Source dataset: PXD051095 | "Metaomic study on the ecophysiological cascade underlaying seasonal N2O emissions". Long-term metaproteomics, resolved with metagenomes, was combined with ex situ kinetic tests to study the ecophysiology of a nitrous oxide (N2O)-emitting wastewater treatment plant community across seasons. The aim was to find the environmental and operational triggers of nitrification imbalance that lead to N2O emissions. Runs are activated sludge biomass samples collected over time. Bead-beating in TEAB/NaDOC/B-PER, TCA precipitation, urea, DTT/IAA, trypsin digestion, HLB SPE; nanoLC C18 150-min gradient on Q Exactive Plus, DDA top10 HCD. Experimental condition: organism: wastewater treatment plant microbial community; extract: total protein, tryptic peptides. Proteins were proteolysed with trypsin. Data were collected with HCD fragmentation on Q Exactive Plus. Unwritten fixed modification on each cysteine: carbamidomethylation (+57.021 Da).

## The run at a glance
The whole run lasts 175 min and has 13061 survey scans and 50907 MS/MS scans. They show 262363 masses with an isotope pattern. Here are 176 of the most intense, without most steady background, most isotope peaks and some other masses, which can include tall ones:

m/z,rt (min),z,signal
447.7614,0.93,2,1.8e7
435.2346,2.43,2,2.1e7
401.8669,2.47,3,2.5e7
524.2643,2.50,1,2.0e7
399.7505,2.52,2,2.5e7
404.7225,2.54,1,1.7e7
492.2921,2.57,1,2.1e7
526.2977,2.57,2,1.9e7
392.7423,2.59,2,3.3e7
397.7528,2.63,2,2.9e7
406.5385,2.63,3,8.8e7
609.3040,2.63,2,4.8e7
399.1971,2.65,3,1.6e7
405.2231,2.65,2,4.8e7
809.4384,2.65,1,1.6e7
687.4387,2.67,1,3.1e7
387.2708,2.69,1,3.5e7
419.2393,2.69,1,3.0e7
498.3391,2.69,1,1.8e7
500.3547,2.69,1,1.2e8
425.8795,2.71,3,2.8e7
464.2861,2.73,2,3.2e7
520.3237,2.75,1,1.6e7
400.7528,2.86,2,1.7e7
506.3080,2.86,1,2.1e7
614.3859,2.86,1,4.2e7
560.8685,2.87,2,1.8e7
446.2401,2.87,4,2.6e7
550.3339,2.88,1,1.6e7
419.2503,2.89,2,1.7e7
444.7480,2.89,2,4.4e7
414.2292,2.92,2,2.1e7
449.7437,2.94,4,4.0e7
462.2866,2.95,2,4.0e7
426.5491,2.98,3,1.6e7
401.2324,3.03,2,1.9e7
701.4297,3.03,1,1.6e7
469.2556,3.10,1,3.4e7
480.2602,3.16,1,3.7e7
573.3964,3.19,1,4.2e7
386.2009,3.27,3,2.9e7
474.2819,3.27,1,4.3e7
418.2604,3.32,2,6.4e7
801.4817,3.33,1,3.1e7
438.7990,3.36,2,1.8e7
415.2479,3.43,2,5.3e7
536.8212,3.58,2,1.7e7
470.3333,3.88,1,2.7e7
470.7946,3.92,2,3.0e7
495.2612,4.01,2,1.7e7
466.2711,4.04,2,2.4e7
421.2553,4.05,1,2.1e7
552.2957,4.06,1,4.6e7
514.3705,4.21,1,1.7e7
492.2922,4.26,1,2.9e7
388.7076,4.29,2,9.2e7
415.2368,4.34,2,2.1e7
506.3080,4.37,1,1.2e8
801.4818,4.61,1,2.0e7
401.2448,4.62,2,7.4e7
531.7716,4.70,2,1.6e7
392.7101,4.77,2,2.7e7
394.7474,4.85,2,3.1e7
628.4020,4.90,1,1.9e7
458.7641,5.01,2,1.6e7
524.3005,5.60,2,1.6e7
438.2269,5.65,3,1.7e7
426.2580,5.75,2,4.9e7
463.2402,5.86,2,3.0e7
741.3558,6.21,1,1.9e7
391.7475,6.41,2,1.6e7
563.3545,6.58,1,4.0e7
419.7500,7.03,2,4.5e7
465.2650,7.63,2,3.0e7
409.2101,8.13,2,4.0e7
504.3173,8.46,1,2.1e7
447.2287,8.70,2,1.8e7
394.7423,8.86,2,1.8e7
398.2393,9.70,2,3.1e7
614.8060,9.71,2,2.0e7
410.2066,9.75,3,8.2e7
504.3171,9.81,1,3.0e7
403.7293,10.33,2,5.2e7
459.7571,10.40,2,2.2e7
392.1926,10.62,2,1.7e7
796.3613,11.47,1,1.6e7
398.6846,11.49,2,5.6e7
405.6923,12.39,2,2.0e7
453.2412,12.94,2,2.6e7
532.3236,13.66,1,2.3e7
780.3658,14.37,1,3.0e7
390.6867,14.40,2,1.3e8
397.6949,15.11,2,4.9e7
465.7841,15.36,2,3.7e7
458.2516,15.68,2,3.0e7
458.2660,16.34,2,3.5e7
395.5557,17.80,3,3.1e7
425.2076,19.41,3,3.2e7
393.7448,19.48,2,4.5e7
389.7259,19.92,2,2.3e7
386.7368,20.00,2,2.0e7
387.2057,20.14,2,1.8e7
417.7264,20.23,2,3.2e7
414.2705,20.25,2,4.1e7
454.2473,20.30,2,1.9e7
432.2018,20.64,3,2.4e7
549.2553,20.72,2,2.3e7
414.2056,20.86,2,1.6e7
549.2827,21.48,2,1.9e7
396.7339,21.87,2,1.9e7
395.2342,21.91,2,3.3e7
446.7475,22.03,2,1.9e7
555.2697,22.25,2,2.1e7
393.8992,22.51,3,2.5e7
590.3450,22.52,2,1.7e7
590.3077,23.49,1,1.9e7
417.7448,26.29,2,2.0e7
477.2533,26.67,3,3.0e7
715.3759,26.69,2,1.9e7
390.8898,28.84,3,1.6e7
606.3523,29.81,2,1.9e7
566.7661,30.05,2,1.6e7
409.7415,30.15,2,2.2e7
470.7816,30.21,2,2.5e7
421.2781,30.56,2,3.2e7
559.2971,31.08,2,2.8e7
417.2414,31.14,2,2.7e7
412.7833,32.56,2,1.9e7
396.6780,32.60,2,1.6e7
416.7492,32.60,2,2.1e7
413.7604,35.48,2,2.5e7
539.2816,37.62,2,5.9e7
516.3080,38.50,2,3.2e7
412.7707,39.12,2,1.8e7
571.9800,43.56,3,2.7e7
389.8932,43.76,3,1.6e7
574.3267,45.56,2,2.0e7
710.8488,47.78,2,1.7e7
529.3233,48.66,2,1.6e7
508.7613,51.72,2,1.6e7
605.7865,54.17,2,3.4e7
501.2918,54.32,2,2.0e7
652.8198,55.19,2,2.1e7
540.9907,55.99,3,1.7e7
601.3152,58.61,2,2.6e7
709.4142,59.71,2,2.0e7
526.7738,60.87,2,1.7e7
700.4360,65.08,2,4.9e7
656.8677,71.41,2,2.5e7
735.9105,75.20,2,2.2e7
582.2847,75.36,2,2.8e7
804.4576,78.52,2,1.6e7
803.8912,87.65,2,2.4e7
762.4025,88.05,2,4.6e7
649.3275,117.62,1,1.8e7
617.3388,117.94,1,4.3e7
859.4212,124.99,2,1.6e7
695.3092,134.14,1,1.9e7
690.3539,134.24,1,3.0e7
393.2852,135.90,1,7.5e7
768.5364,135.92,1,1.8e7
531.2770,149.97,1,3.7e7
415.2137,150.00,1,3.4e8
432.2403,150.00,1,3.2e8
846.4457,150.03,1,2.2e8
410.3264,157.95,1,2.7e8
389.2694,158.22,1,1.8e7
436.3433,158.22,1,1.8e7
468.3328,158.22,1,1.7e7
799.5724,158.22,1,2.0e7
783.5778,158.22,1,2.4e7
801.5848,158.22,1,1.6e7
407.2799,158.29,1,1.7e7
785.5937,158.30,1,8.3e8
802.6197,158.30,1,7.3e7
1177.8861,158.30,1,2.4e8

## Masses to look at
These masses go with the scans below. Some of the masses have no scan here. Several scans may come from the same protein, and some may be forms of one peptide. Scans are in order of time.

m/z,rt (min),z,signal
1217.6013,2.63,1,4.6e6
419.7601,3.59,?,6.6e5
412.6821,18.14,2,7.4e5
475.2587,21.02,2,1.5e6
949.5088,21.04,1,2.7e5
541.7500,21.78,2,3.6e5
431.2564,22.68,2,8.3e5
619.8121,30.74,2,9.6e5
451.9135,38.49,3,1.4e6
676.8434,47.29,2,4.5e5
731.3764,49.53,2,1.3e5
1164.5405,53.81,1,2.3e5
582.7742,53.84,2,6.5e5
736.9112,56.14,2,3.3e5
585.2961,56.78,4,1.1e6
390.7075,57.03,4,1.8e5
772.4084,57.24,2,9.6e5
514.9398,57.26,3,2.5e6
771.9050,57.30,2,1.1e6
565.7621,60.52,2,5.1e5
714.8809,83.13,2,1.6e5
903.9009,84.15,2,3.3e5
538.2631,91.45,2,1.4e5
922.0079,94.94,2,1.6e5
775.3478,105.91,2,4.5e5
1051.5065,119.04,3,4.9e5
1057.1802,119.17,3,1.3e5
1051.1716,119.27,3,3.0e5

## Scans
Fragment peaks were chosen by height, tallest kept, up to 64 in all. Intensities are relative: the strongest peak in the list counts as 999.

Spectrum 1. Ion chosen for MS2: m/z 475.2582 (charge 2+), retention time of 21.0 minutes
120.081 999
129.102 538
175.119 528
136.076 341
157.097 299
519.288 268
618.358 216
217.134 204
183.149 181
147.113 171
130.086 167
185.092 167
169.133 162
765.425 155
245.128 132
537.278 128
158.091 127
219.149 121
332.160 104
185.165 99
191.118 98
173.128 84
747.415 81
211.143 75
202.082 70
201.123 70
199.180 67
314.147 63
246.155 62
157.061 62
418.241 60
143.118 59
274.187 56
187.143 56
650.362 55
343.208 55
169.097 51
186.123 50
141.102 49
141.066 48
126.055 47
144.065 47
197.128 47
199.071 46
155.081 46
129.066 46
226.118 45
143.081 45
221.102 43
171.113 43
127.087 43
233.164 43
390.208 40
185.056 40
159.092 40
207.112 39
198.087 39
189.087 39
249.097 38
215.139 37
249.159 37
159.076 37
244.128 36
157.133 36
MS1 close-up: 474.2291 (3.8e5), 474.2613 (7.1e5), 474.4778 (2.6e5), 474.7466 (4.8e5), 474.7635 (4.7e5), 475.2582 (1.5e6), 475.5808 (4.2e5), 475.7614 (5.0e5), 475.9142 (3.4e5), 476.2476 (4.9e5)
Peptide: SPFVTSGVR, very strong, 99%
From: Serine hydroxymethyltransferase (glyA, R4YY31, Candidatus Neomicrothrix)
Labelled peaks: 175.119 is y(1) +R, 274.187 is y(2) +V, 418.241 is y(4) +SG, 519.288 is y(5) +T, 618.358 is y(6) +V, 765.425 is y(7) +F, 185.092 is b(2) +SP, 332.160 is b(3) +F, 158.091 is y(1)-NH3, 747.415 is y(7)-H2O, 314.147 is b(3)-H2O, 157.097 is a(2), 173.128 is int. VT-CO, 189.087 is int. TS, 201.123 is int. VT, 217.134 is int. PF-CO, 226.118 is int. SGV-H2O, 244.128 is int. SGV, 245.128 is int. PF, 120.081 is immonium F

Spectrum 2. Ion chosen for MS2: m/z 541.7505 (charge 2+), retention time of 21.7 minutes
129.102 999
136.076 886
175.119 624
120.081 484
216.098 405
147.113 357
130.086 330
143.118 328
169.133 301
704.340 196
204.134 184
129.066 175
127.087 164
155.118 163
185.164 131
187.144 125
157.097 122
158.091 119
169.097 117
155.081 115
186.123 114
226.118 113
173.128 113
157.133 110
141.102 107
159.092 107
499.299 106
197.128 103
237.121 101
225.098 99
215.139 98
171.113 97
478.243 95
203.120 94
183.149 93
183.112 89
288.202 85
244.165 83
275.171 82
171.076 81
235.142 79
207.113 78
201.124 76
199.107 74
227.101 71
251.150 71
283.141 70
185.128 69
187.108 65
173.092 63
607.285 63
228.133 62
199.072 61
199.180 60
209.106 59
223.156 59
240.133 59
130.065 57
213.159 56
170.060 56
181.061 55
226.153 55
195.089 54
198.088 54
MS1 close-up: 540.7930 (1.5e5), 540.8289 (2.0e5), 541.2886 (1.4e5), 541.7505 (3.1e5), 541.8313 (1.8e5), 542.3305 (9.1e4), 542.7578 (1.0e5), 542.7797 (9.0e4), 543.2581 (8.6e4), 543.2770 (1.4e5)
Peptide: TNYPEMTAR, very strong, 99%
From: a variant or close relative of Ketol-acid reductoisomerase (NADP(+)) (ilvC, A0A5S4ERW4, Candidatus Accumulibacter)
Labelled peaks: 175.119 is y(1) +R, 478.243 is y(4) +MTA, 607.285 is y(5) +E, 704.340 is y(6) +P, 216.098 is b(2) +TN, 158.091 is y(1)-NH3, 198.088 is b(2)-H2O, 199.072 is b(2)-NH3, 136.076 is immonium Y

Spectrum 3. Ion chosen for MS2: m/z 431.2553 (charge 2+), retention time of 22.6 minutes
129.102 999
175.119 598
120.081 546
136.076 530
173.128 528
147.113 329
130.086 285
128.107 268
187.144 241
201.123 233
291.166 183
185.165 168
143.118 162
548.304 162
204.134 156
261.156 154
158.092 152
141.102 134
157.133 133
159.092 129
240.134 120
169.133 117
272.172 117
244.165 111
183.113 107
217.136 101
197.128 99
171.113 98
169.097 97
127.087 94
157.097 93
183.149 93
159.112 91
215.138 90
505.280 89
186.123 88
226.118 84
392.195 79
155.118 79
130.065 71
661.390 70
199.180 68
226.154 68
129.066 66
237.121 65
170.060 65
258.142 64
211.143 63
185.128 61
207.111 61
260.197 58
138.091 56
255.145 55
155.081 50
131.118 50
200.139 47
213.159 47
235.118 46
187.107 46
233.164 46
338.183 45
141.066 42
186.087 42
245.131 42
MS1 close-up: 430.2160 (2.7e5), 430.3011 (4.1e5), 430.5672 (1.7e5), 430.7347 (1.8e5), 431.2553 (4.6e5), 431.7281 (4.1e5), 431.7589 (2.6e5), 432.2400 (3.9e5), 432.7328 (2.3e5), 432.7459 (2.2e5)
Peptide: VTIGSLSGK, strong, 85% / other, very weak, 15%
From: Arylsulfatase (CRU78_08545, A0A6A7RT44, Candidatus Accumulibacter)
Labelled peaks: 147.113 is y(1) +K, 204.134 is y(2) +G, 291.166 is y(3) +S, 548.304 is y(6) +GSL, 661.390 is y(7) +I, 201.123 is b(2) +VT, 129.102 is y(1)-H2O, 130.086 is y(1)-NH3, 186.123 is y(2)-H2O, 187.107 is y(2)-NH3, 183.113 is b(2)-H2O, 173.128 is a(2), 240.134 is int. IGS-H2O, 258.142 is int. IGS

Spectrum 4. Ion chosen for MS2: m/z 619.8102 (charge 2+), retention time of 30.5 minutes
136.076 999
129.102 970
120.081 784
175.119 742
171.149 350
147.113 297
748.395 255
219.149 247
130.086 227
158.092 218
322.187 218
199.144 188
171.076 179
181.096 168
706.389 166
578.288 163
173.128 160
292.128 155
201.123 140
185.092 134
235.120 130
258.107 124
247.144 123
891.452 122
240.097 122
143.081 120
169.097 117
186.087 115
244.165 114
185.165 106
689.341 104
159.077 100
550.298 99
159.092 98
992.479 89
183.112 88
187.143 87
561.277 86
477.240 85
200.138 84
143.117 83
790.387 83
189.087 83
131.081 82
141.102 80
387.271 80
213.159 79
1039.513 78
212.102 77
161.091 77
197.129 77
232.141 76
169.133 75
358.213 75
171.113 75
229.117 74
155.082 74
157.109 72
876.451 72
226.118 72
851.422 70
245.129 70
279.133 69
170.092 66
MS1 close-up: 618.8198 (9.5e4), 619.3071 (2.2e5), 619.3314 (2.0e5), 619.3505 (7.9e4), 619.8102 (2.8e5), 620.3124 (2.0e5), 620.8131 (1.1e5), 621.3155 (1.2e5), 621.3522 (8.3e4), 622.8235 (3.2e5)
Peptide: VFTTTAGPGTMR, moderate, 65% / other, very weak, 35%
From: Pyruvate:ferredoxin oxidoreductase, alpha subunit (NSPZN2_10338, A0ABM8QEV7, Nitrospira defluvii), if the peptide is right
Labelled peaks: 175.119 is y(1) +R, 561.277 is y(5), 689.341 is y(7) +AG, 790.387 is y(8) +T, 992.479 is y(10) +TT, 247.144 is b(2) +VF, 157.109 is y(1)-H2O, 158.092 is y(1)-NH3, 219.149 is a(2), 212.102 is int. GPG, 226.118 is int. AGP, 120.081 is immonium F

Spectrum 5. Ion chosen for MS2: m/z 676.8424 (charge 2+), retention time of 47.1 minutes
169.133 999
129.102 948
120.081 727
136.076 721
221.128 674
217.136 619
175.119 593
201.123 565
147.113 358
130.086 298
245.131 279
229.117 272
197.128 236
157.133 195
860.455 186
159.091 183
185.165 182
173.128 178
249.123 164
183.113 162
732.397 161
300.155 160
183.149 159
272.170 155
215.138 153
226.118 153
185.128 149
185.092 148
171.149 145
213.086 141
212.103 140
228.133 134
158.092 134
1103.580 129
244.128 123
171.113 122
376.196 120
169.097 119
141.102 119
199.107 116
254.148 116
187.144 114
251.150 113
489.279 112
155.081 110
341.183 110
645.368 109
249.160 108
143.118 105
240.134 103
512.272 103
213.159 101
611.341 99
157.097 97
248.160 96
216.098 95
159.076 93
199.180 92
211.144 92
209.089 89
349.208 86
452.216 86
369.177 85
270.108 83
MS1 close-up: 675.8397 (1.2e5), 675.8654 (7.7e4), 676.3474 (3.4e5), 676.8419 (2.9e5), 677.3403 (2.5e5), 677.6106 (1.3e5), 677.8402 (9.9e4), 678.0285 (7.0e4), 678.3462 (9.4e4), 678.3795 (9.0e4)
Peptide: unassigned

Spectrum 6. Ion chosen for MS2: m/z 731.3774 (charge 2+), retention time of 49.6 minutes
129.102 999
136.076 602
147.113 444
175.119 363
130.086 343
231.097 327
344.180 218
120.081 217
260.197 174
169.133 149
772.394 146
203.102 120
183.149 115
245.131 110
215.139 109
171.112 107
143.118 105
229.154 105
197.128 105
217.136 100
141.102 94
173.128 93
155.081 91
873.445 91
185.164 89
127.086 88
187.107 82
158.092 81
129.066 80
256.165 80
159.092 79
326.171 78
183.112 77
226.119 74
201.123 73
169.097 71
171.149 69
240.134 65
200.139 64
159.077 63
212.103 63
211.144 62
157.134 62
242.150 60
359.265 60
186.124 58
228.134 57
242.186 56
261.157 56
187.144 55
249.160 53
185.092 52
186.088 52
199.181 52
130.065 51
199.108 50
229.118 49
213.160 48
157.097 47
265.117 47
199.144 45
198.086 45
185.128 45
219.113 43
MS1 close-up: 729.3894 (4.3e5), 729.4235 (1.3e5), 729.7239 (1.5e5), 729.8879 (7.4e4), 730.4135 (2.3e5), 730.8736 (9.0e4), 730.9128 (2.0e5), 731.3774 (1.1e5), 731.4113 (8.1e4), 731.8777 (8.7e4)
Peptide: TELMITPGSEQVR at M+1, moderate, 75% / other, very weak, 25%
From: aconitate hydratase (acnA, R4Z5K0, Candidatus Neomicrothrix), if the peptide is right
Labelled peaks: 175.119 is y(1) +R, 772.394 is y(7), 873.445 is y(8) +T, 231.097 is b(2) +TE, 344.180 is b(3) +L, 158.092 is y(1)-NH3, 326.171 is b(3)-H2O, 203.102 is a(2)

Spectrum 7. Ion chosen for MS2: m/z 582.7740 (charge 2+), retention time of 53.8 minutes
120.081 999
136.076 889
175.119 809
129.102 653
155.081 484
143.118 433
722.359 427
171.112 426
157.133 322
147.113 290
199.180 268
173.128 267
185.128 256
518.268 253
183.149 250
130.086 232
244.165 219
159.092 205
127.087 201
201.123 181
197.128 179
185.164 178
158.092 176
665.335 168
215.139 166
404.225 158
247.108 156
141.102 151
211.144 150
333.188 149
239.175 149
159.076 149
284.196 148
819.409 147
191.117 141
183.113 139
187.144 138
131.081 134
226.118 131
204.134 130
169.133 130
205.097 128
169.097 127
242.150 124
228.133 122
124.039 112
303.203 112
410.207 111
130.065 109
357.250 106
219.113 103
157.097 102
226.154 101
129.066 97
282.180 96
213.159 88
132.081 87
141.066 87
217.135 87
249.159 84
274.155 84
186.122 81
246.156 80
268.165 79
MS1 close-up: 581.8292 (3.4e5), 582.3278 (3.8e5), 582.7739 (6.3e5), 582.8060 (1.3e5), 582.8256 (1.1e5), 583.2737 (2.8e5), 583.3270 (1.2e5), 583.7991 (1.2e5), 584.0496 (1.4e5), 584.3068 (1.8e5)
Peptide: (-17.03)-QYAPGFNASAR, very strong, 99%
From: Porin (CRU78_04430, A0A6A7RR07, Candidatus Accumulibacter)
Labelled peaks: 175.119 is y(1) +R, 246.156 is y(2) +A, 333.188 is y(3) +S, 404.225 is y(4) +A, 518.268 is y(5) +N, 665.335 is y(6) +F, 722.359 is y(7) +G, 819.409 is y(8) +P, 410.207 is y(8)++, 158.092 is y(1)-NH3, 247.108 is a(2), 226.118 is int. APG, 120.081 is immonium F, 136.076 is immonium Y

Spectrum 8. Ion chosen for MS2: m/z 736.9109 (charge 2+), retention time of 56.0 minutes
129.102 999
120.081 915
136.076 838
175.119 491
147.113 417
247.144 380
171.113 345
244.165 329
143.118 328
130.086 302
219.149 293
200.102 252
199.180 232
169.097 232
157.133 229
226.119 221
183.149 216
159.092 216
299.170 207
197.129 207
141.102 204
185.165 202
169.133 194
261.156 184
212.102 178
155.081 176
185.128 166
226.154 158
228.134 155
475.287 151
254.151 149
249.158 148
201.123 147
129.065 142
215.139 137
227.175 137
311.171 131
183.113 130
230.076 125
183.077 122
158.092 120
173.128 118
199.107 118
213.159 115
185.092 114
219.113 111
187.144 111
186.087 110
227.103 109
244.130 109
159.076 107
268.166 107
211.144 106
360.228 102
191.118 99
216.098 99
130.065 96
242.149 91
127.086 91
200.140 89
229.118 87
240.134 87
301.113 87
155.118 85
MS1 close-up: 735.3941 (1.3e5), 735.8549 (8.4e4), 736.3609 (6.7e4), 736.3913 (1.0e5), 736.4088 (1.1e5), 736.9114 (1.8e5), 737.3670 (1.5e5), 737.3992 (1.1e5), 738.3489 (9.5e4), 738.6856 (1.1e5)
Peptide: VAQASLDAAGITLNK at M+1, weak, 45% / other, weak, 55%
From: Serine hydroxymethyltransferase (glyA, R4YY31, Candidatus Neomicrothrix), if the peptide is right
Labelled peaks: 147.113 is y(1) +K, 261.156 is y(2) +N, 475.287 is y(4) +TL, 171.113 is b(2) +VA, 299.170 is b(3) +Q, 129.102 is y(1)-H2O, 130.086 is y(1)-NH3, 244.130 is y(2)-NH3, 143.118 is a(2)

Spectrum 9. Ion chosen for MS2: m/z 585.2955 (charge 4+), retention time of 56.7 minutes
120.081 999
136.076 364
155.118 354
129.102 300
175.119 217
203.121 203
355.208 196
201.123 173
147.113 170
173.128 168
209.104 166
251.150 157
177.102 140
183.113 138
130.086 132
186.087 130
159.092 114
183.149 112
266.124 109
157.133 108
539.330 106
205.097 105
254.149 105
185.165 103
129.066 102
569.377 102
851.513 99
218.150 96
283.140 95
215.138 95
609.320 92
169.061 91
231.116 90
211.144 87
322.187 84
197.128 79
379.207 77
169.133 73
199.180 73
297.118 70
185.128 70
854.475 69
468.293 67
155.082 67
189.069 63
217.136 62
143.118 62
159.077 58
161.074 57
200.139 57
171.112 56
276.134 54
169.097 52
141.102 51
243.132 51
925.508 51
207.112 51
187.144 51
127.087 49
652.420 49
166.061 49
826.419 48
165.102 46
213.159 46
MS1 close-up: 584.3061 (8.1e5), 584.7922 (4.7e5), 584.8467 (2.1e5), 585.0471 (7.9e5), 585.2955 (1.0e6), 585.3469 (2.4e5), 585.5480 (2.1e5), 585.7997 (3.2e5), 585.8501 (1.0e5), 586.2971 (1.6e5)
Peptide: VMIHQPMGGFQGQASDIAIHAK at M+2, moderate, 80% / other, very weak, 20%
From: ATP-dependent Clp protease proteolytic subunit (clpP, A0A080LXE1, Candidatus Accumulibacter), if the peptide is right
Labelled peaks: 147.113 is y(1) +K, 218.150 is y(2) +A, 355.208 is y(3) +H, 468.293 is y(4) +I, 539.330 is y(5) +A, 652.420 is y(6) +I, 854.475 is y(8) +SD, 925.508 is y(9) +A, 231.116 is b(2) +VM, 609.320 is b(5) +IHQ, 129.102 is y(1)-H2O, 130.086 is y(1)-NH3, 200.139 is y(2)-H2O, 201.123 is y(2)-NH3, 203.121 is a(2), 322.187 is int. AIH, 379.207 is int. IHQ, 120.081 is immonium F

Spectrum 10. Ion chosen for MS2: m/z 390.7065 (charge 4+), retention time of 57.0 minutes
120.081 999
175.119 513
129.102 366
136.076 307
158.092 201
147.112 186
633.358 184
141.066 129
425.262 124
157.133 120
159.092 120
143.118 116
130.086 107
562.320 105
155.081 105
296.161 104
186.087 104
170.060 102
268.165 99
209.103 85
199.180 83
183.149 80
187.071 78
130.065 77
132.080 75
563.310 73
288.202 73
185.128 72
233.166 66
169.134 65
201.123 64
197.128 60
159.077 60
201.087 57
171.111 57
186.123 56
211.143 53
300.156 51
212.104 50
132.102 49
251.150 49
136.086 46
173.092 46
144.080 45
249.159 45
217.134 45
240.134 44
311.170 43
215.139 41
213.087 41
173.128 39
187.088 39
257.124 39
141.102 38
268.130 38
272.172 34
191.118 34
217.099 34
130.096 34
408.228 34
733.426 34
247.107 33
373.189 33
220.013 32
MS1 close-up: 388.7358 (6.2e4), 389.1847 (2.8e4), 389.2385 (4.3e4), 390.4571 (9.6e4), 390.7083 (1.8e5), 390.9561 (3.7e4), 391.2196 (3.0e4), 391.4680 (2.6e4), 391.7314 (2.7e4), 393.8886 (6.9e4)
Peptide: EAIADAANAVAHHLR at M+1, strong, 85% / other, very weak, 15%
From: aconitate hydratase (acnA, R4Z5K0, Candidatus Neomicrothrix)
Labelled peaks: 175.119 is y(1) +R, 288.202 is y(2) +L, 425.262 is y(3) +H, 562.320 is y(4) +H, 633.358 is y(5) +A, 201.087 is b(2) +EA, 158.092 is y(1)-NH3, 296.161 is b(3)-H2O, 173.092 is a(2), 257.124 is int. AAN, 300.156 is int. IAD

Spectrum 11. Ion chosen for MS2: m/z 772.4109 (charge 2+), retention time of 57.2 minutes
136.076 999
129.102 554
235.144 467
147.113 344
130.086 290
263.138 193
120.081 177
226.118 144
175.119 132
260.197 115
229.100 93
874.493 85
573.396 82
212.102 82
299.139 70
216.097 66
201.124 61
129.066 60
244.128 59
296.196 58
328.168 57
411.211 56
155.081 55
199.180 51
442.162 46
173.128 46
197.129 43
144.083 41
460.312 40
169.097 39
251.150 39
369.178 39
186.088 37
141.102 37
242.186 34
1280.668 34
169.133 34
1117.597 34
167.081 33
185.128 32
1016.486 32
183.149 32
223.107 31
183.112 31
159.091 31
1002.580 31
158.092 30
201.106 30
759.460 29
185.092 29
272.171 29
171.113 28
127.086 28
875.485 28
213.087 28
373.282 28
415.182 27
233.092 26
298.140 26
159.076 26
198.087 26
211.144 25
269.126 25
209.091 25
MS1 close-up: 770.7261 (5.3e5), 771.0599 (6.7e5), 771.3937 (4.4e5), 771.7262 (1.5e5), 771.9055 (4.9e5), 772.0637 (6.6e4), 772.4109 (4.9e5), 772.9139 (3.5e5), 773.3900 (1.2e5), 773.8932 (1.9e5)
Peptide: VYYDKDADLSLIK at M+1, very strong, 99%
From: Ketol-acid reductoisomerase (NADP(+)) (ilvC, A0A5S4ERW4, Candidatus Accumulibacter)
Labelled peaks: 147.113 is y(1) +K, 260.197 is y(2) +I, 373.282 is y(3) +L, 460.312 is y(4) +S, 573.396 is y(5) +L, 759.460 is y(7) +AD, 874.493 is y(8) +D, 1002.580 is y(9) +K, 1117.597 is y(10) +D, 1280.668 is y(11) +Y, 263.138 is b(2) +VY, 129.102 is y(1)-H2O, 130.086 is y(1)-NH3, 242.186 is y(2)-H2O, 235.144 is a(2), 173.128 is int. LS-CO, 183.112 is int. LS-H2O, 201.124 is int. LS, 244.128 is int. DK, 415.182 is int. DADL, 442.162 is int. YYD, 136.076 is immonium Y

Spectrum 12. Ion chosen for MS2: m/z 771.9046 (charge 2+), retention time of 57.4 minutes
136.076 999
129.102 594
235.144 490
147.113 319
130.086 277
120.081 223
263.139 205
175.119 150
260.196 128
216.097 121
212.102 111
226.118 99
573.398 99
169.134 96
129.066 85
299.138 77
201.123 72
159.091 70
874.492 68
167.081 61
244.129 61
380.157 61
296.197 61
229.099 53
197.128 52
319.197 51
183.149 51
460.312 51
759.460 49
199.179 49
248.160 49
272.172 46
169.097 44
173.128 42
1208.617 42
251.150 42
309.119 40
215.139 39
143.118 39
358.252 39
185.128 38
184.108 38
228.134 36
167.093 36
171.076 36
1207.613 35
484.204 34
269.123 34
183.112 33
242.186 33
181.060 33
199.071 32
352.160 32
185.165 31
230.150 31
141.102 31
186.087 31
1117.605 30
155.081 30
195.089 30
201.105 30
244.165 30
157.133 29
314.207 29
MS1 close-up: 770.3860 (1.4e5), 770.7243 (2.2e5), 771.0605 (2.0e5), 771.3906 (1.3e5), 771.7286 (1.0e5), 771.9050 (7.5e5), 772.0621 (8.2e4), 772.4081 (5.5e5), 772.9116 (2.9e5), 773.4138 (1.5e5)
Peptide: VYYDKDADLSLIK, very strong, 99%
From: Ketol-acid reductoisomerase (NADP(+)) (ilvC, A0A5S4ERW4, Candidatus Accumulibacter)
Labelled peaks: 147.113 is y(1) +K, 260.196 is y(2) +I, 460.312 is y(4) +SL, 573.398 is y(5) +L, 759.460 is y(7) +AD, 874.492 is y(8) +D, 1117.605 is y(10) +DK, 263.139 is b(2) +VY, 129.102 is y(1)-H2O, 130.086 is y(1)-NH3, 242.186 is y(2)-H2O, 235.144 is a(2), 173.128 is int. LS-CO, 183.112 is int. LS-H2O, 201.123 is int. LS, 244.129 is int. DK, 296.197 is int. LSL-H2O, 314.207 is int. LSL, 136.076 is immonium Y

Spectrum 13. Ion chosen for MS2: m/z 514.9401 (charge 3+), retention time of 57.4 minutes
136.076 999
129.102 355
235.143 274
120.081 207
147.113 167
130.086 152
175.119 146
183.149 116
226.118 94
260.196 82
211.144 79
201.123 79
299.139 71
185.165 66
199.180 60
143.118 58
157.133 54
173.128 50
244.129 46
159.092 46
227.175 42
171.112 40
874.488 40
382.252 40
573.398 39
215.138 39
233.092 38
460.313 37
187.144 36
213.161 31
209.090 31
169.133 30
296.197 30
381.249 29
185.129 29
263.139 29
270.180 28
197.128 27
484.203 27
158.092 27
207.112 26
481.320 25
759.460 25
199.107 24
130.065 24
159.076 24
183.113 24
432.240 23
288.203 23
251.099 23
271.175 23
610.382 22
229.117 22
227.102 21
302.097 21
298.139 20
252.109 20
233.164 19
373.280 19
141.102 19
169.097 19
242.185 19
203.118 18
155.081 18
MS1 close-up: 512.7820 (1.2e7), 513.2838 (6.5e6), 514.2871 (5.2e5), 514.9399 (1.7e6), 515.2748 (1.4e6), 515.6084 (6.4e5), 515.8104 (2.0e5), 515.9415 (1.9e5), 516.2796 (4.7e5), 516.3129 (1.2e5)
Same neutral mass as scan 12, in a different charge state and at about the same time. Shared peaks include that scan's b(2), y(1), y(2), y(4), y(5), y(7) and y(8).
Peptide: VYYDKDADLSLIK, very strong, 99%
From: Ketol-acid reductoisomerase (NADP(+)) (ilvC, A0A5S4ERW4, Candidatus Accumulibacter)
Labelled peaks: 147.113 is y(1) +K, 260.196 is y(2) +I, 373.280 is y(3) +L, 187.144 is y(3)++, 460.313 is y(4) +S, 573.398 is y(5) +L, 759.460 is y(7) +AD, 874.488 is y(8) +D, 263.139 is b(2) +VY, 129.102 is y(1)-H2O, 130.086 is y(1)-NH3, 242.185 is y(2)-H2O, 235.143 is a(2), 173.128 is int. LS-CO, 183.113 is int. LS-H2O, 199.180 is int. LI-CO, 201.123 is int. LS, 227.175 is int. LI, 229.117 is int. DL, 244.129 is int. DK, 302.097 is int. DAD, 136.076 is immonium Y

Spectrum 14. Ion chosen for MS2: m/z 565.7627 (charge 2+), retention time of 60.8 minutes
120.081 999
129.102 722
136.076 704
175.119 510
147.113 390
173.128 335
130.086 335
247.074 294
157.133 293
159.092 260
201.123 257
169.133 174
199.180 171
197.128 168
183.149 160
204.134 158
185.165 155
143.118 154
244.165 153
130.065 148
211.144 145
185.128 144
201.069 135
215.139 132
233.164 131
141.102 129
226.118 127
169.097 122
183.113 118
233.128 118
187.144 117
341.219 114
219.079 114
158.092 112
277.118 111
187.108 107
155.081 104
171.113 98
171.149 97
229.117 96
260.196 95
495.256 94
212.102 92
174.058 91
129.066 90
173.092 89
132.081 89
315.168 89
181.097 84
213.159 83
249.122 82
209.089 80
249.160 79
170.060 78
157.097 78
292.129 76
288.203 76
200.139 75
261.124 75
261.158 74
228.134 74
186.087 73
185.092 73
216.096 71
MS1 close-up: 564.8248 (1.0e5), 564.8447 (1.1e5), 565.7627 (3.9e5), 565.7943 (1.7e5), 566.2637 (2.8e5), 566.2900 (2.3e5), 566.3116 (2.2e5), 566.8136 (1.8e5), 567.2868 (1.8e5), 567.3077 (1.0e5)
Peptide: MDLFEYQGK, strong, 95%
From: Succinate--CoA ligase [ADP-forming] subunit beta (sucC, R4YWE8, Candidatus Neomicrothrix)
Labelled peaks: 147.113 is y(1) +K, 204.134 is y(2) +G, 495.256 is y(4) +YQ, 247.074 is b(2) +MD, 129.102 is y(1)-H2O, 130.086 is y(1)-NH3, 187.108 is y(2)-NH3, 315.168 is y(3)-NH3, 219.079 is a(2), 120.081 is immonium F, 136.076 is immonium Y

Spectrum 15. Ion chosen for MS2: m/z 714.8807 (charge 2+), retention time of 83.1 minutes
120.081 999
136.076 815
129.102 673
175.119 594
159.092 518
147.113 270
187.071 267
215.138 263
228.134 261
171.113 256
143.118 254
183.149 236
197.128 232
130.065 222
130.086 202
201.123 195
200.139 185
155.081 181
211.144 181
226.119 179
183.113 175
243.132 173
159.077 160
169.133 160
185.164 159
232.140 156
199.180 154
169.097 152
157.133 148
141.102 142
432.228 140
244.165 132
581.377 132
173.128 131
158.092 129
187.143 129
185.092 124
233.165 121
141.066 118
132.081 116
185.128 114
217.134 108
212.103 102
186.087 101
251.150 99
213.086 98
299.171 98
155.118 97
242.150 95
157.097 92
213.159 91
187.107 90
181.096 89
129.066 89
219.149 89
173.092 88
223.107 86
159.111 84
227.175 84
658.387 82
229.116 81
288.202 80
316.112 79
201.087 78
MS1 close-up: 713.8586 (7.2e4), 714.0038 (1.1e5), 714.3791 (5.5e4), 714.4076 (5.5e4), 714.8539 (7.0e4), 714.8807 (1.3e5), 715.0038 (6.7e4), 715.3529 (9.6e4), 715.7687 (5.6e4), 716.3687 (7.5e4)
Peptide: GEEVANGIIEALGR at M+1, very weak, 25% / other, moderate, 75%
From: Succinate--CoA ligase [ADP-forming] subunit beta (sucC, R4YWE8, Candidatus Neomicrothrix), if the peptide is right
Labelled peaks: 175.119 is y(1) +R, 232.140 is y(2) +G, 658.387 is y(6), 187.071 is b(2) +GE, 316.112 is b(3) +E, 158.092 is y(1)-NH3, 159.077 is a(2)

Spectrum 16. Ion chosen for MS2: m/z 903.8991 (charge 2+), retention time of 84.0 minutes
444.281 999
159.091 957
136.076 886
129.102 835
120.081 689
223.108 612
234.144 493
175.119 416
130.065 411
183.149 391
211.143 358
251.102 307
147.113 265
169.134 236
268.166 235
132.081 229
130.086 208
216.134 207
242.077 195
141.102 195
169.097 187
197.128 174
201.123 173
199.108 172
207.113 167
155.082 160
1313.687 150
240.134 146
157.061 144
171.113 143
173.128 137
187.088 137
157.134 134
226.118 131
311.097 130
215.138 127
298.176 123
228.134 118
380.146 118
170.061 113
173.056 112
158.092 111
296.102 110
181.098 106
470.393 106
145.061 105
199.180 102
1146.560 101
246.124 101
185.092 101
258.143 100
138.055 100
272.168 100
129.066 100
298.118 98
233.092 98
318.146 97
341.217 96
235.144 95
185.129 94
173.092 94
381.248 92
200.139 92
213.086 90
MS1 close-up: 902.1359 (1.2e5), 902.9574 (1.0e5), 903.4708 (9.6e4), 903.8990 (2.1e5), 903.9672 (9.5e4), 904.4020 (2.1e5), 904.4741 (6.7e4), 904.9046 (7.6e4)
Peptide: DGSSWGAGTMYSYPLSK, weak, 60% / other, weak, 40%
From: Porin (CRU78_04430, A0A6A7RR07, Candidatus Accumulibacter), if the peptide is right
Labelled peaks: 147.113 is y(1) +K, 234.144 is y(2) +S, 444.281 is y(4) +PL, 1146.560 is y(10), 173.056 is b(2) +DG, 129.102 is y(1)-H2O, 130.086 is y(1)-NH3, 216.134 is y(2)-H2O, 242.077 is b(3)-H2O, 145.061 is a(2), 298.176 is int. PLS, 136.076 is immonium Y, 159.091 is immonium W

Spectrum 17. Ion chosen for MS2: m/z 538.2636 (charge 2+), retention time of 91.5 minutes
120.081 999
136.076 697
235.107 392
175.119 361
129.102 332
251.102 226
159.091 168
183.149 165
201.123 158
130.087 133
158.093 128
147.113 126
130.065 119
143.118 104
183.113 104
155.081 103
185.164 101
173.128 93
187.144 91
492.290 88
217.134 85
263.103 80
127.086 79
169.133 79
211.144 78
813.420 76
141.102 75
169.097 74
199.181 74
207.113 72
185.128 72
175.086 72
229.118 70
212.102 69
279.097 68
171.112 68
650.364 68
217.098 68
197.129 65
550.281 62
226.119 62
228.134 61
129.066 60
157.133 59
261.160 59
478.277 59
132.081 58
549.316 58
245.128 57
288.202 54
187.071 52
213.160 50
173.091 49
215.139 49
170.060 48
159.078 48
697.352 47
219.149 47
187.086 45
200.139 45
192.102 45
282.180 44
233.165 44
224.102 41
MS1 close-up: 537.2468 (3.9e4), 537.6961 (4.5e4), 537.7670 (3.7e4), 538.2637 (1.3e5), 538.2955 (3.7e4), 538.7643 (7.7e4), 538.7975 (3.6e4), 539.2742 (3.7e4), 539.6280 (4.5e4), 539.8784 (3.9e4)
Peptide: DFYTAVFGR, moderate, 70% / other, very weak, 30%
From: Lactoylglutathione lyase (CRU78_07635, A0A6A7RS59, Candidatus Accumulibacter), if the peptide is right
Labelled peaks: 175.119 is y(1) +R, 478.277 is y(4) +VFG, 549.316 is y(5) +A, 650.364 is y(6) +T, 813.420 is y(7) +Y, 263.103 is b(2) +DF, 158.093 is y(1)-NH3, 235.107 is a(2), 120.081 is immonium F, 136.076 is immonium Y

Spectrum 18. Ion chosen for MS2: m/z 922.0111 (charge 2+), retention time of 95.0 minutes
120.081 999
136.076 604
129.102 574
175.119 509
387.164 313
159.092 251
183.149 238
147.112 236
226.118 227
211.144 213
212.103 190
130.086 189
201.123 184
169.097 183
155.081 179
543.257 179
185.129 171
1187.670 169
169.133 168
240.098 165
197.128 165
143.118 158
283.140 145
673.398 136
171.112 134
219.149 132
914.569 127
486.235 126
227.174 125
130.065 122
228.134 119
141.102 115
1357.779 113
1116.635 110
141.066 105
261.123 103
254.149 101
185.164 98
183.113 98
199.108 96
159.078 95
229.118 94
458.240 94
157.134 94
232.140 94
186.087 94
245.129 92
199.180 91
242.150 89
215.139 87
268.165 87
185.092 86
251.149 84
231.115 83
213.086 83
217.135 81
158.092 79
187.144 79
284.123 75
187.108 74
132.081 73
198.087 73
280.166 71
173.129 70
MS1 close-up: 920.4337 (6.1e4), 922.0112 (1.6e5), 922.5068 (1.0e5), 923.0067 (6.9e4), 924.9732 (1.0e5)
Peptide: (-17.03)-QQFVGLASDKLGTVALGR, strong, 90%
From: Porin (CRU78_04430, A0A6A7RR07, Candidatus Accumulibacter)
Labelled peaks: 175.119 is y(1) +R, 232.140 is y(2) +G, 673.398 is y(7), 914.569 is y(9) +KL, 1116.635 is y(11) +SD, 1187.670 is y(12) +A, 1357.779 is y(14) +GL, 240.098 is b(2) +(-17.03)-QQ, 387.164 is b(3) +F, 486.235 is b(4) +V, 543.257 is b(5) +G, 158.092 is y(1)-NH3, 212.103 is a(2), 458.240 is a(4), 242.150 is int. GLA, 120.081 is immonium F

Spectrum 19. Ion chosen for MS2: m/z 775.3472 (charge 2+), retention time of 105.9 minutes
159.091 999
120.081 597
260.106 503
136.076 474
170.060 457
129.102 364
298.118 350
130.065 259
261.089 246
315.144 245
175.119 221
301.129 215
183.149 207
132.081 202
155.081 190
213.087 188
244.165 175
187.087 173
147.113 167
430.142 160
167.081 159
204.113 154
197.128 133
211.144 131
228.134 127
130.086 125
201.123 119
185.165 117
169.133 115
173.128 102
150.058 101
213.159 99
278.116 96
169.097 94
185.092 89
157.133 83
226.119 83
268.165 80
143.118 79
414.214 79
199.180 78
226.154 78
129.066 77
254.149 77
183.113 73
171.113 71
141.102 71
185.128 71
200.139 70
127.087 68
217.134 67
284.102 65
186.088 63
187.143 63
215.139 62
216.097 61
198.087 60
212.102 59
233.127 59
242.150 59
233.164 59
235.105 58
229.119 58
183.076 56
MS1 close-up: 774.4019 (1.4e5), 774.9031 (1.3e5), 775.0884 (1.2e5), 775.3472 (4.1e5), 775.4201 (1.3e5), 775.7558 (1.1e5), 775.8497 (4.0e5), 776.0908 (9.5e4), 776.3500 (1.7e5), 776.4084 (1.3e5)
Peptide: unidentified

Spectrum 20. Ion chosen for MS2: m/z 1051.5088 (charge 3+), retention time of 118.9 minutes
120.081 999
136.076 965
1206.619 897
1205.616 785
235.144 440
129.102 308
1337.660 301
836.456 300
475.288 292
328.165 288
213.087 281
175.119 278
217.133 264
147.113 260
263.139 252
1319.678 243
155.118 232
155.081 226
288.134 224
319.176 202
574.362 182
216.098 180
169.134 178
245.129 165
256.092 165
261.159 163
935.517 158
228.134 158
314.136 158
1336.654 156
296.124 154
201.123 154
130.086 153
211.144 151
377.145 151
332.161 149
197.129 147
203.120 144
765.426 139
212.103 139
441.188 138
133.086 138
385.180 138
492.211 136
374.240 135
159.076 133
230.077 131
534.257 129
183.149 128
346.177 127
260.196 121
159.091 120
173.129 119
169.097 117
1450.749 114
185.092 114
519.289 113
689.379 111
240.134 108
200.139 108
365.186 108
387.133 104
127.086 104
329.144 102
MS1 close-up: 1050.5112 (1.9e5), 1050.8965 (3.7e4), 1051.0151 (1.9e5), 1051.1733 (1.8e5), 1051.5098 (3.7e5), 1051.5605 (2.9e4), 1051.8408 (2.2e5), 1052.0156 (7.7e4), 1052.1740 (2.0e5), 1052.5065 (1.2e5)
Peptide: YVNDFSVTAGPFTMSAGSPN(+0.98)TAVFDVTNLK at M+1, weak, 55% / YVNDFSVTAGPFTMSAGSPNTAVFDVTNLK at M+2, very weak, 30%
Either deamidation, or the instrument picked a heavier isotope.
From: SLH domain-containing protein (BN381_350100, R4Z0P3, Candidatus Neomicrothrix)
Labelled peaks (top candidate): 147.113 is y(1) +K, 260.196 is y(2) +L, 374.240 is y(3) +N, 475.288 is y(4) +T, 574.362 is y(5) +V, 689.379 is y(6) +D, 836.456 is y(7) +F, 935.517 is y(8) +V, 1319.678 is y(12), 263.139 is b(2) +YV, 492.211 is b(4) +ND, 129.102 is y(1)-H2O, 130.086 is y(1)-NH3, 1205.616 is y(11)-NH3, 245.129 is b(2)-H2O, 235.144 is a(2), 127.086 is int. GP-CO, 155.081 is int. GP, 159.076 is int. SA, 173.129 is int. VT-CO, 185.092 is int. SP, 200.139 is int. NL-CO, 201.123 is int. VT, 213.087 is int. PN(+0.98), 216.098 is int. TN, 228.134 is int. NL, 230.077 is int. ND, 296.124 is int. PN(+0.98)T-H2O, 314.136 is int. PN(+0.98)T, 328.165 is int. PFT-H2O, 329.144 is int. VND, 346.177 is int. PFT, 377.145 is int. NDF, 120.081 is immonium F, 136.076 is immonium Y, 1206.619 is y(11)-NH3 isotope

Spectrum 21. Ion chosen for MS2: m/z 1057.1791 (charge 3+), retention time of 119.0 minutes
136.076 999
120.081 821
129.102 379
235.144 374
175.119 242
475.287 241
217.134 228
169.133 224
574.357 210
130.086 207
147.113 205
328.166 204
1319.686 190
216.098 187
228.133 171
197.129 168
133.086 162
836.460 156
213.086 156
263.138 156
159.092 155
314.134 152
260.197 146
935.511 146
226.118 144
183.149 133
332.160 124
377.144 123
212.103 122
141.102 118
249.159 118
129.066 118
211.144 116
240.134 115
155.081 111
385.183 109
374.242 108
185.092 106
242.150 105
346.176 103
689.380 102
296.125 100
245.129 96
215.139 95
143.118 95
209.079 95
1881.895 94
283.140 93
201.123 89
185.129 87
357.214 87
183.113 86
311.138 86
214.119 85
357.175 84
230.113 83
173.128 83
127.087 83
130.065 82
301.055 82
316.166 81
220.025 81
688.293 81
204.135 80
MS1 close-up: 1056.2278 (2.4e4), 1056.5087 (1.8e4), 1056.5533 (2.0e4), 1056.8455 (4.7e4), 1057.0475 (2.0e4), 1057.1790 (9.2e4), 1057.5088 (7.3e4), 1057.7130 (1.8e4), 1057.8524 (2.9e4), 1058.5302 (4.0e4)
Peptide: YVNDFSVTAGPFTM(+15.99)SAGSPN(+0.98)TAVFDVTNLK at M+2, moderate, 65% / YVNDFSVTAGPFTM(+15.99)SAGSPNTAVFDVTNLK at M+3, very weak, 25% / other, very weak, 10%
Either deamidation, or the instrument picked a heavier isotope.
From: SLH domain-containing protein (BN381_350100, R4Z0P3, Candidatus Neomicrothrix)
Labelled peaks (top candidate): 147.113 is y(1) +K, 260.197 is y(2) +L, 374.242 is y(3) +N, 475.287 is y(4) +T, 574.357 is y(5) +V, 689.380 is y(6) +D, 836.460 is y(7) +F, 935.511 is y(8) +V, 1319.686 is y(12), 263.138 is b(2) +YV, 129.102 is y(1)-H2O, 130.086 is y(1)-NH3, 357.214 is y(3)-NH3, 245.129 is b(2)-H2O, 235.144 is a(2), 127.087 is int. GP-CO, 129.066 is int. AG, 155.081 is int. GP, 173.128 is int. VT-CO, 183.113 is int. VT-H2O, 185.092 is int. SP, 201.123 is int. VT, 212.103 is int. TAG-H2O, 213.086 is int. PN(+0.98), 214.119 is int. VN, 216.098 is int. TN, 226.118 is int. AGP, 228.133 is int. NL, 230.113 is int. TAG, 296.125 is int. PN(+0.98)T-H2O, 314.134 is int. PN(+0.98)T, 328.166 is int. PFT-H2O, 346.176 is int. PFT, 377.144 is int. NDF, 120.081 is immonium F, 136.076 is immonium Y

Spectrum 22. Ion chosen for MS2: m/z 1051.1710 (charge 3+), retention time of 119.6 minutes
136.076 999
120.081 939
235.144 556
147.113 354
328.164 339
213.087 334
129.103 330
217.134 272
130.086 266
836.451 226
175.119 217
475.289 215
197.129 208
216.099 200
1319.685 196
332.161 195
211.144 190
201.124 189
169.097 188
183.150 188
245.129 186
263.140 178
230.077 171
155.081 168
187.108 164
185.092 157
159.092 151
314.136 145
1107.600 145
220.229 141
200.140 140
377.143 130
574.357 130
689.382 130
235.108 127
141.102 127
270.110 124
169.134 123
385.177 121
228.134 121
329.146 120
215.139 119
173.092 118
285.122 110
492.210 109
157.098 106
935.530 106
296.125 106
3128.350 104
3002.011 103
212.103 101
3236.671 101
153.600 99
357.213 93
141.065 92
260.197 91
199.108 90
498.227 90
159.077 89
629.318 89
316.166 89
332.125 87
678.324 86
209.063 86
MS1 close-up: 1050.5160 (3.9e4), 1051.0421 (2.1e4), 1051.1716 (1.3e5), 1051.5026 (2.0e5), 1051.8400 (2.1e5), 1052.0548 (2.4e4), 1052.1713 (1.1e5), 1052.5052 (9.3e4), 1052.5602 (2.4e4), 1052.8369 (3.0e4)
Peptide: YVNDFSVTAGPFTMSAGSPN(+0.98)TAVFDVTNLK, strong, 90%
From: SLH domain-containing protein (BN381_350100, R4Z0P3, Candidatus Neomicrothrix)
Labelled peaks: 147.113 is y(1) +K, 260.197 is y(2) +L, 475.289 is y(4) +TN, 574.357 is y(5) +V, 689.382 is y(6) +D, 836.451 is y(7) +F, 935.530 is y(8) +V, 1107.600 is y(10) +TA, 1319.685 is y(12) +PN(+0.98), 263.140 is b(2) +YV, 492.210 is b(4) +ND, 129.103 is y(1)-H2O, 130.086 is y(1)-NH3, 357.213 is y(3)-NH3, 245.129 is b(2)-H2O, 235.144 is a(2), 141.065 is int. SA-H2O, 155.081 is int. GP, 157.098 is int. SP-CO, 159.077 is int. SA, 169.097 is int. SV-H2O, 173.092 is int. TA, 185.092 is int. SP, 187.108 is int. SV, 200.140 is int. NL-CO, 201.124 is int. VT, 213.087 is int. PN(+0.98), 216.099 is int. TN, 228.134 is int. NL, 230.077 is int. ND, 235.108 is int. FS, 296.125 is int. PN(+0.98)T-H2O, 314.136 is int. PN(+0.98)T, 329.146 is int. VND, 377.143 is int. NDF, 120.081 is immonium F, 136.076 is immonium Y

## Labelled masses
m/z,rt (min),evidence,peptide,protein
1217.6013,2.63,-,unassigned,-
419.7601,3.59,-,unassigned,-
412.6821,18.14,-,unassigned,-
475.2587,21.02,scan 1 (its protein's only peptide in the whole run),SPFVTSGVR,glyA (rests on one peptide)
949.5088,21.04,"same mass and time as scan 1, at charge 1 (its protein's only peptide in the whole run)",SPFVTSGVR,glyA (rests on one peptide)
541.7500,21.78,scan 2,TNYPEMTAR,a variant or close relative of ilvC
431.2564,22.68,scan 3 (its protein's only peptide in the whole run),VTIGSLSGK,Arylsulfatase (A0A6A7RT44) (rests on one peptide)
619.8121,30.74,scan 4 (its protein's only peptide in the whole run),VFTTTAGPGTMR (uncertain),"Pyruvate:ferredoxin oxidoreductase, alpha subunit (A0ABM8QEV7), if the peptide is right (rests on one peptide)"
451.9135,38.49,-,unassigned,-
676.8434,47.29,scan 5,unassigned,-
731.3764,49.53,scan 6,TELMITPGSEQVR at M+1 (uncertain),"acnA, if the peptide is right"
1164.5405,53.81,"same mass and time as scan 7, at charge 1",(-17.03)-QYAPGFNASAR,Porin (A0A6A7RR07)
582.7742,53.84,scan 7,(-17.03)-QYAPGFNASAR,Porin (A0A6A7RR07)
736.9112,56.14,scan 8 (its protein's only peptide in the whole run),VAQASLDAAGITLNK at M+1 (only a guess),"glyA, if the peptide is right (rests on one peptide)"
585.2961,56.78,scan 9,VMIHQPMGGFQGQASDIAIHAK at M+2 (uncertain),"clpP, if the peptide is right"
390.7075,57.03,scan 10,EAIADAANAVAHHLR at M+1,acnA
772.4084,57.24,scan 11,VYYDKDADLSLIK at M+1,ilvC
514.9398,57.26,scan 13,VYYDKDADLSLIK,ilvC
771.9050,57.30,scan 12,VYYDKDADLSLIK,ilvC
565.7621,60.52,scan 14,MDLFEYQGK,sucC
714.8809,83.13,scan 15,GEEVANGIIEALGR at M+1 (only a guess),"sucC, if the peptide is right"
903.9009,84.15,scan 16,DGSSWGAGTMYSYPLSK (uncertain),"Porin (A0A6A7RR07), if the peptide is right"
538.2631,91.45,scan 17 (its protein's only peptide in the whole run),DFYTAVFGR (uncertain),"Lactoylglutathione lyase (A0A6A7RS59), if the peptide is right (rests on one peptide)"
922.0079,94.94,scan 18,(-17.03)-QQFVGLASDKLGTVALGR,Porin (A0A6A7RR07)
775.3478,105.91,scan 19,unassigned,-
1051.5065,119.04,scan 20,YVNDFSVTAGPFTMSAGSPN(+0.98)TAVFDVTNLK at M+1 (uncertain),SLH domain-containing protein (R4Z0P3)
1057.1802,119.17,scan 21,YVNDFSVTAGPFTM(+15.99)SAGSPN(+0.98)TAVFDVTNLK at M+2 (uncertain),SLH domain-containing protein (R4Z0P3)
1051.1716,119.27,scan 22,YVNDFSVTAGPFTMSAGSPN(+0.98)TAVFDVTNLK,SLH domain-containing protein (R4Z0P3)

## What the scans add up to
- Scans 2, 11, 12 and 13: 2 peptides of Ketol-acid reductoisomerase (NADP(+)) (ilvC, A0A5S4ERW4, Candidatus Accumulibacter) or of its close relatives.
- Scans 7 and 18: 2 peptides of Porin (CRU78_04430, A0A6A7RR07, Candidatus Accumulibacter). These scans cover residues 101-129 of its 372 residues. Scan 16 may belong here too.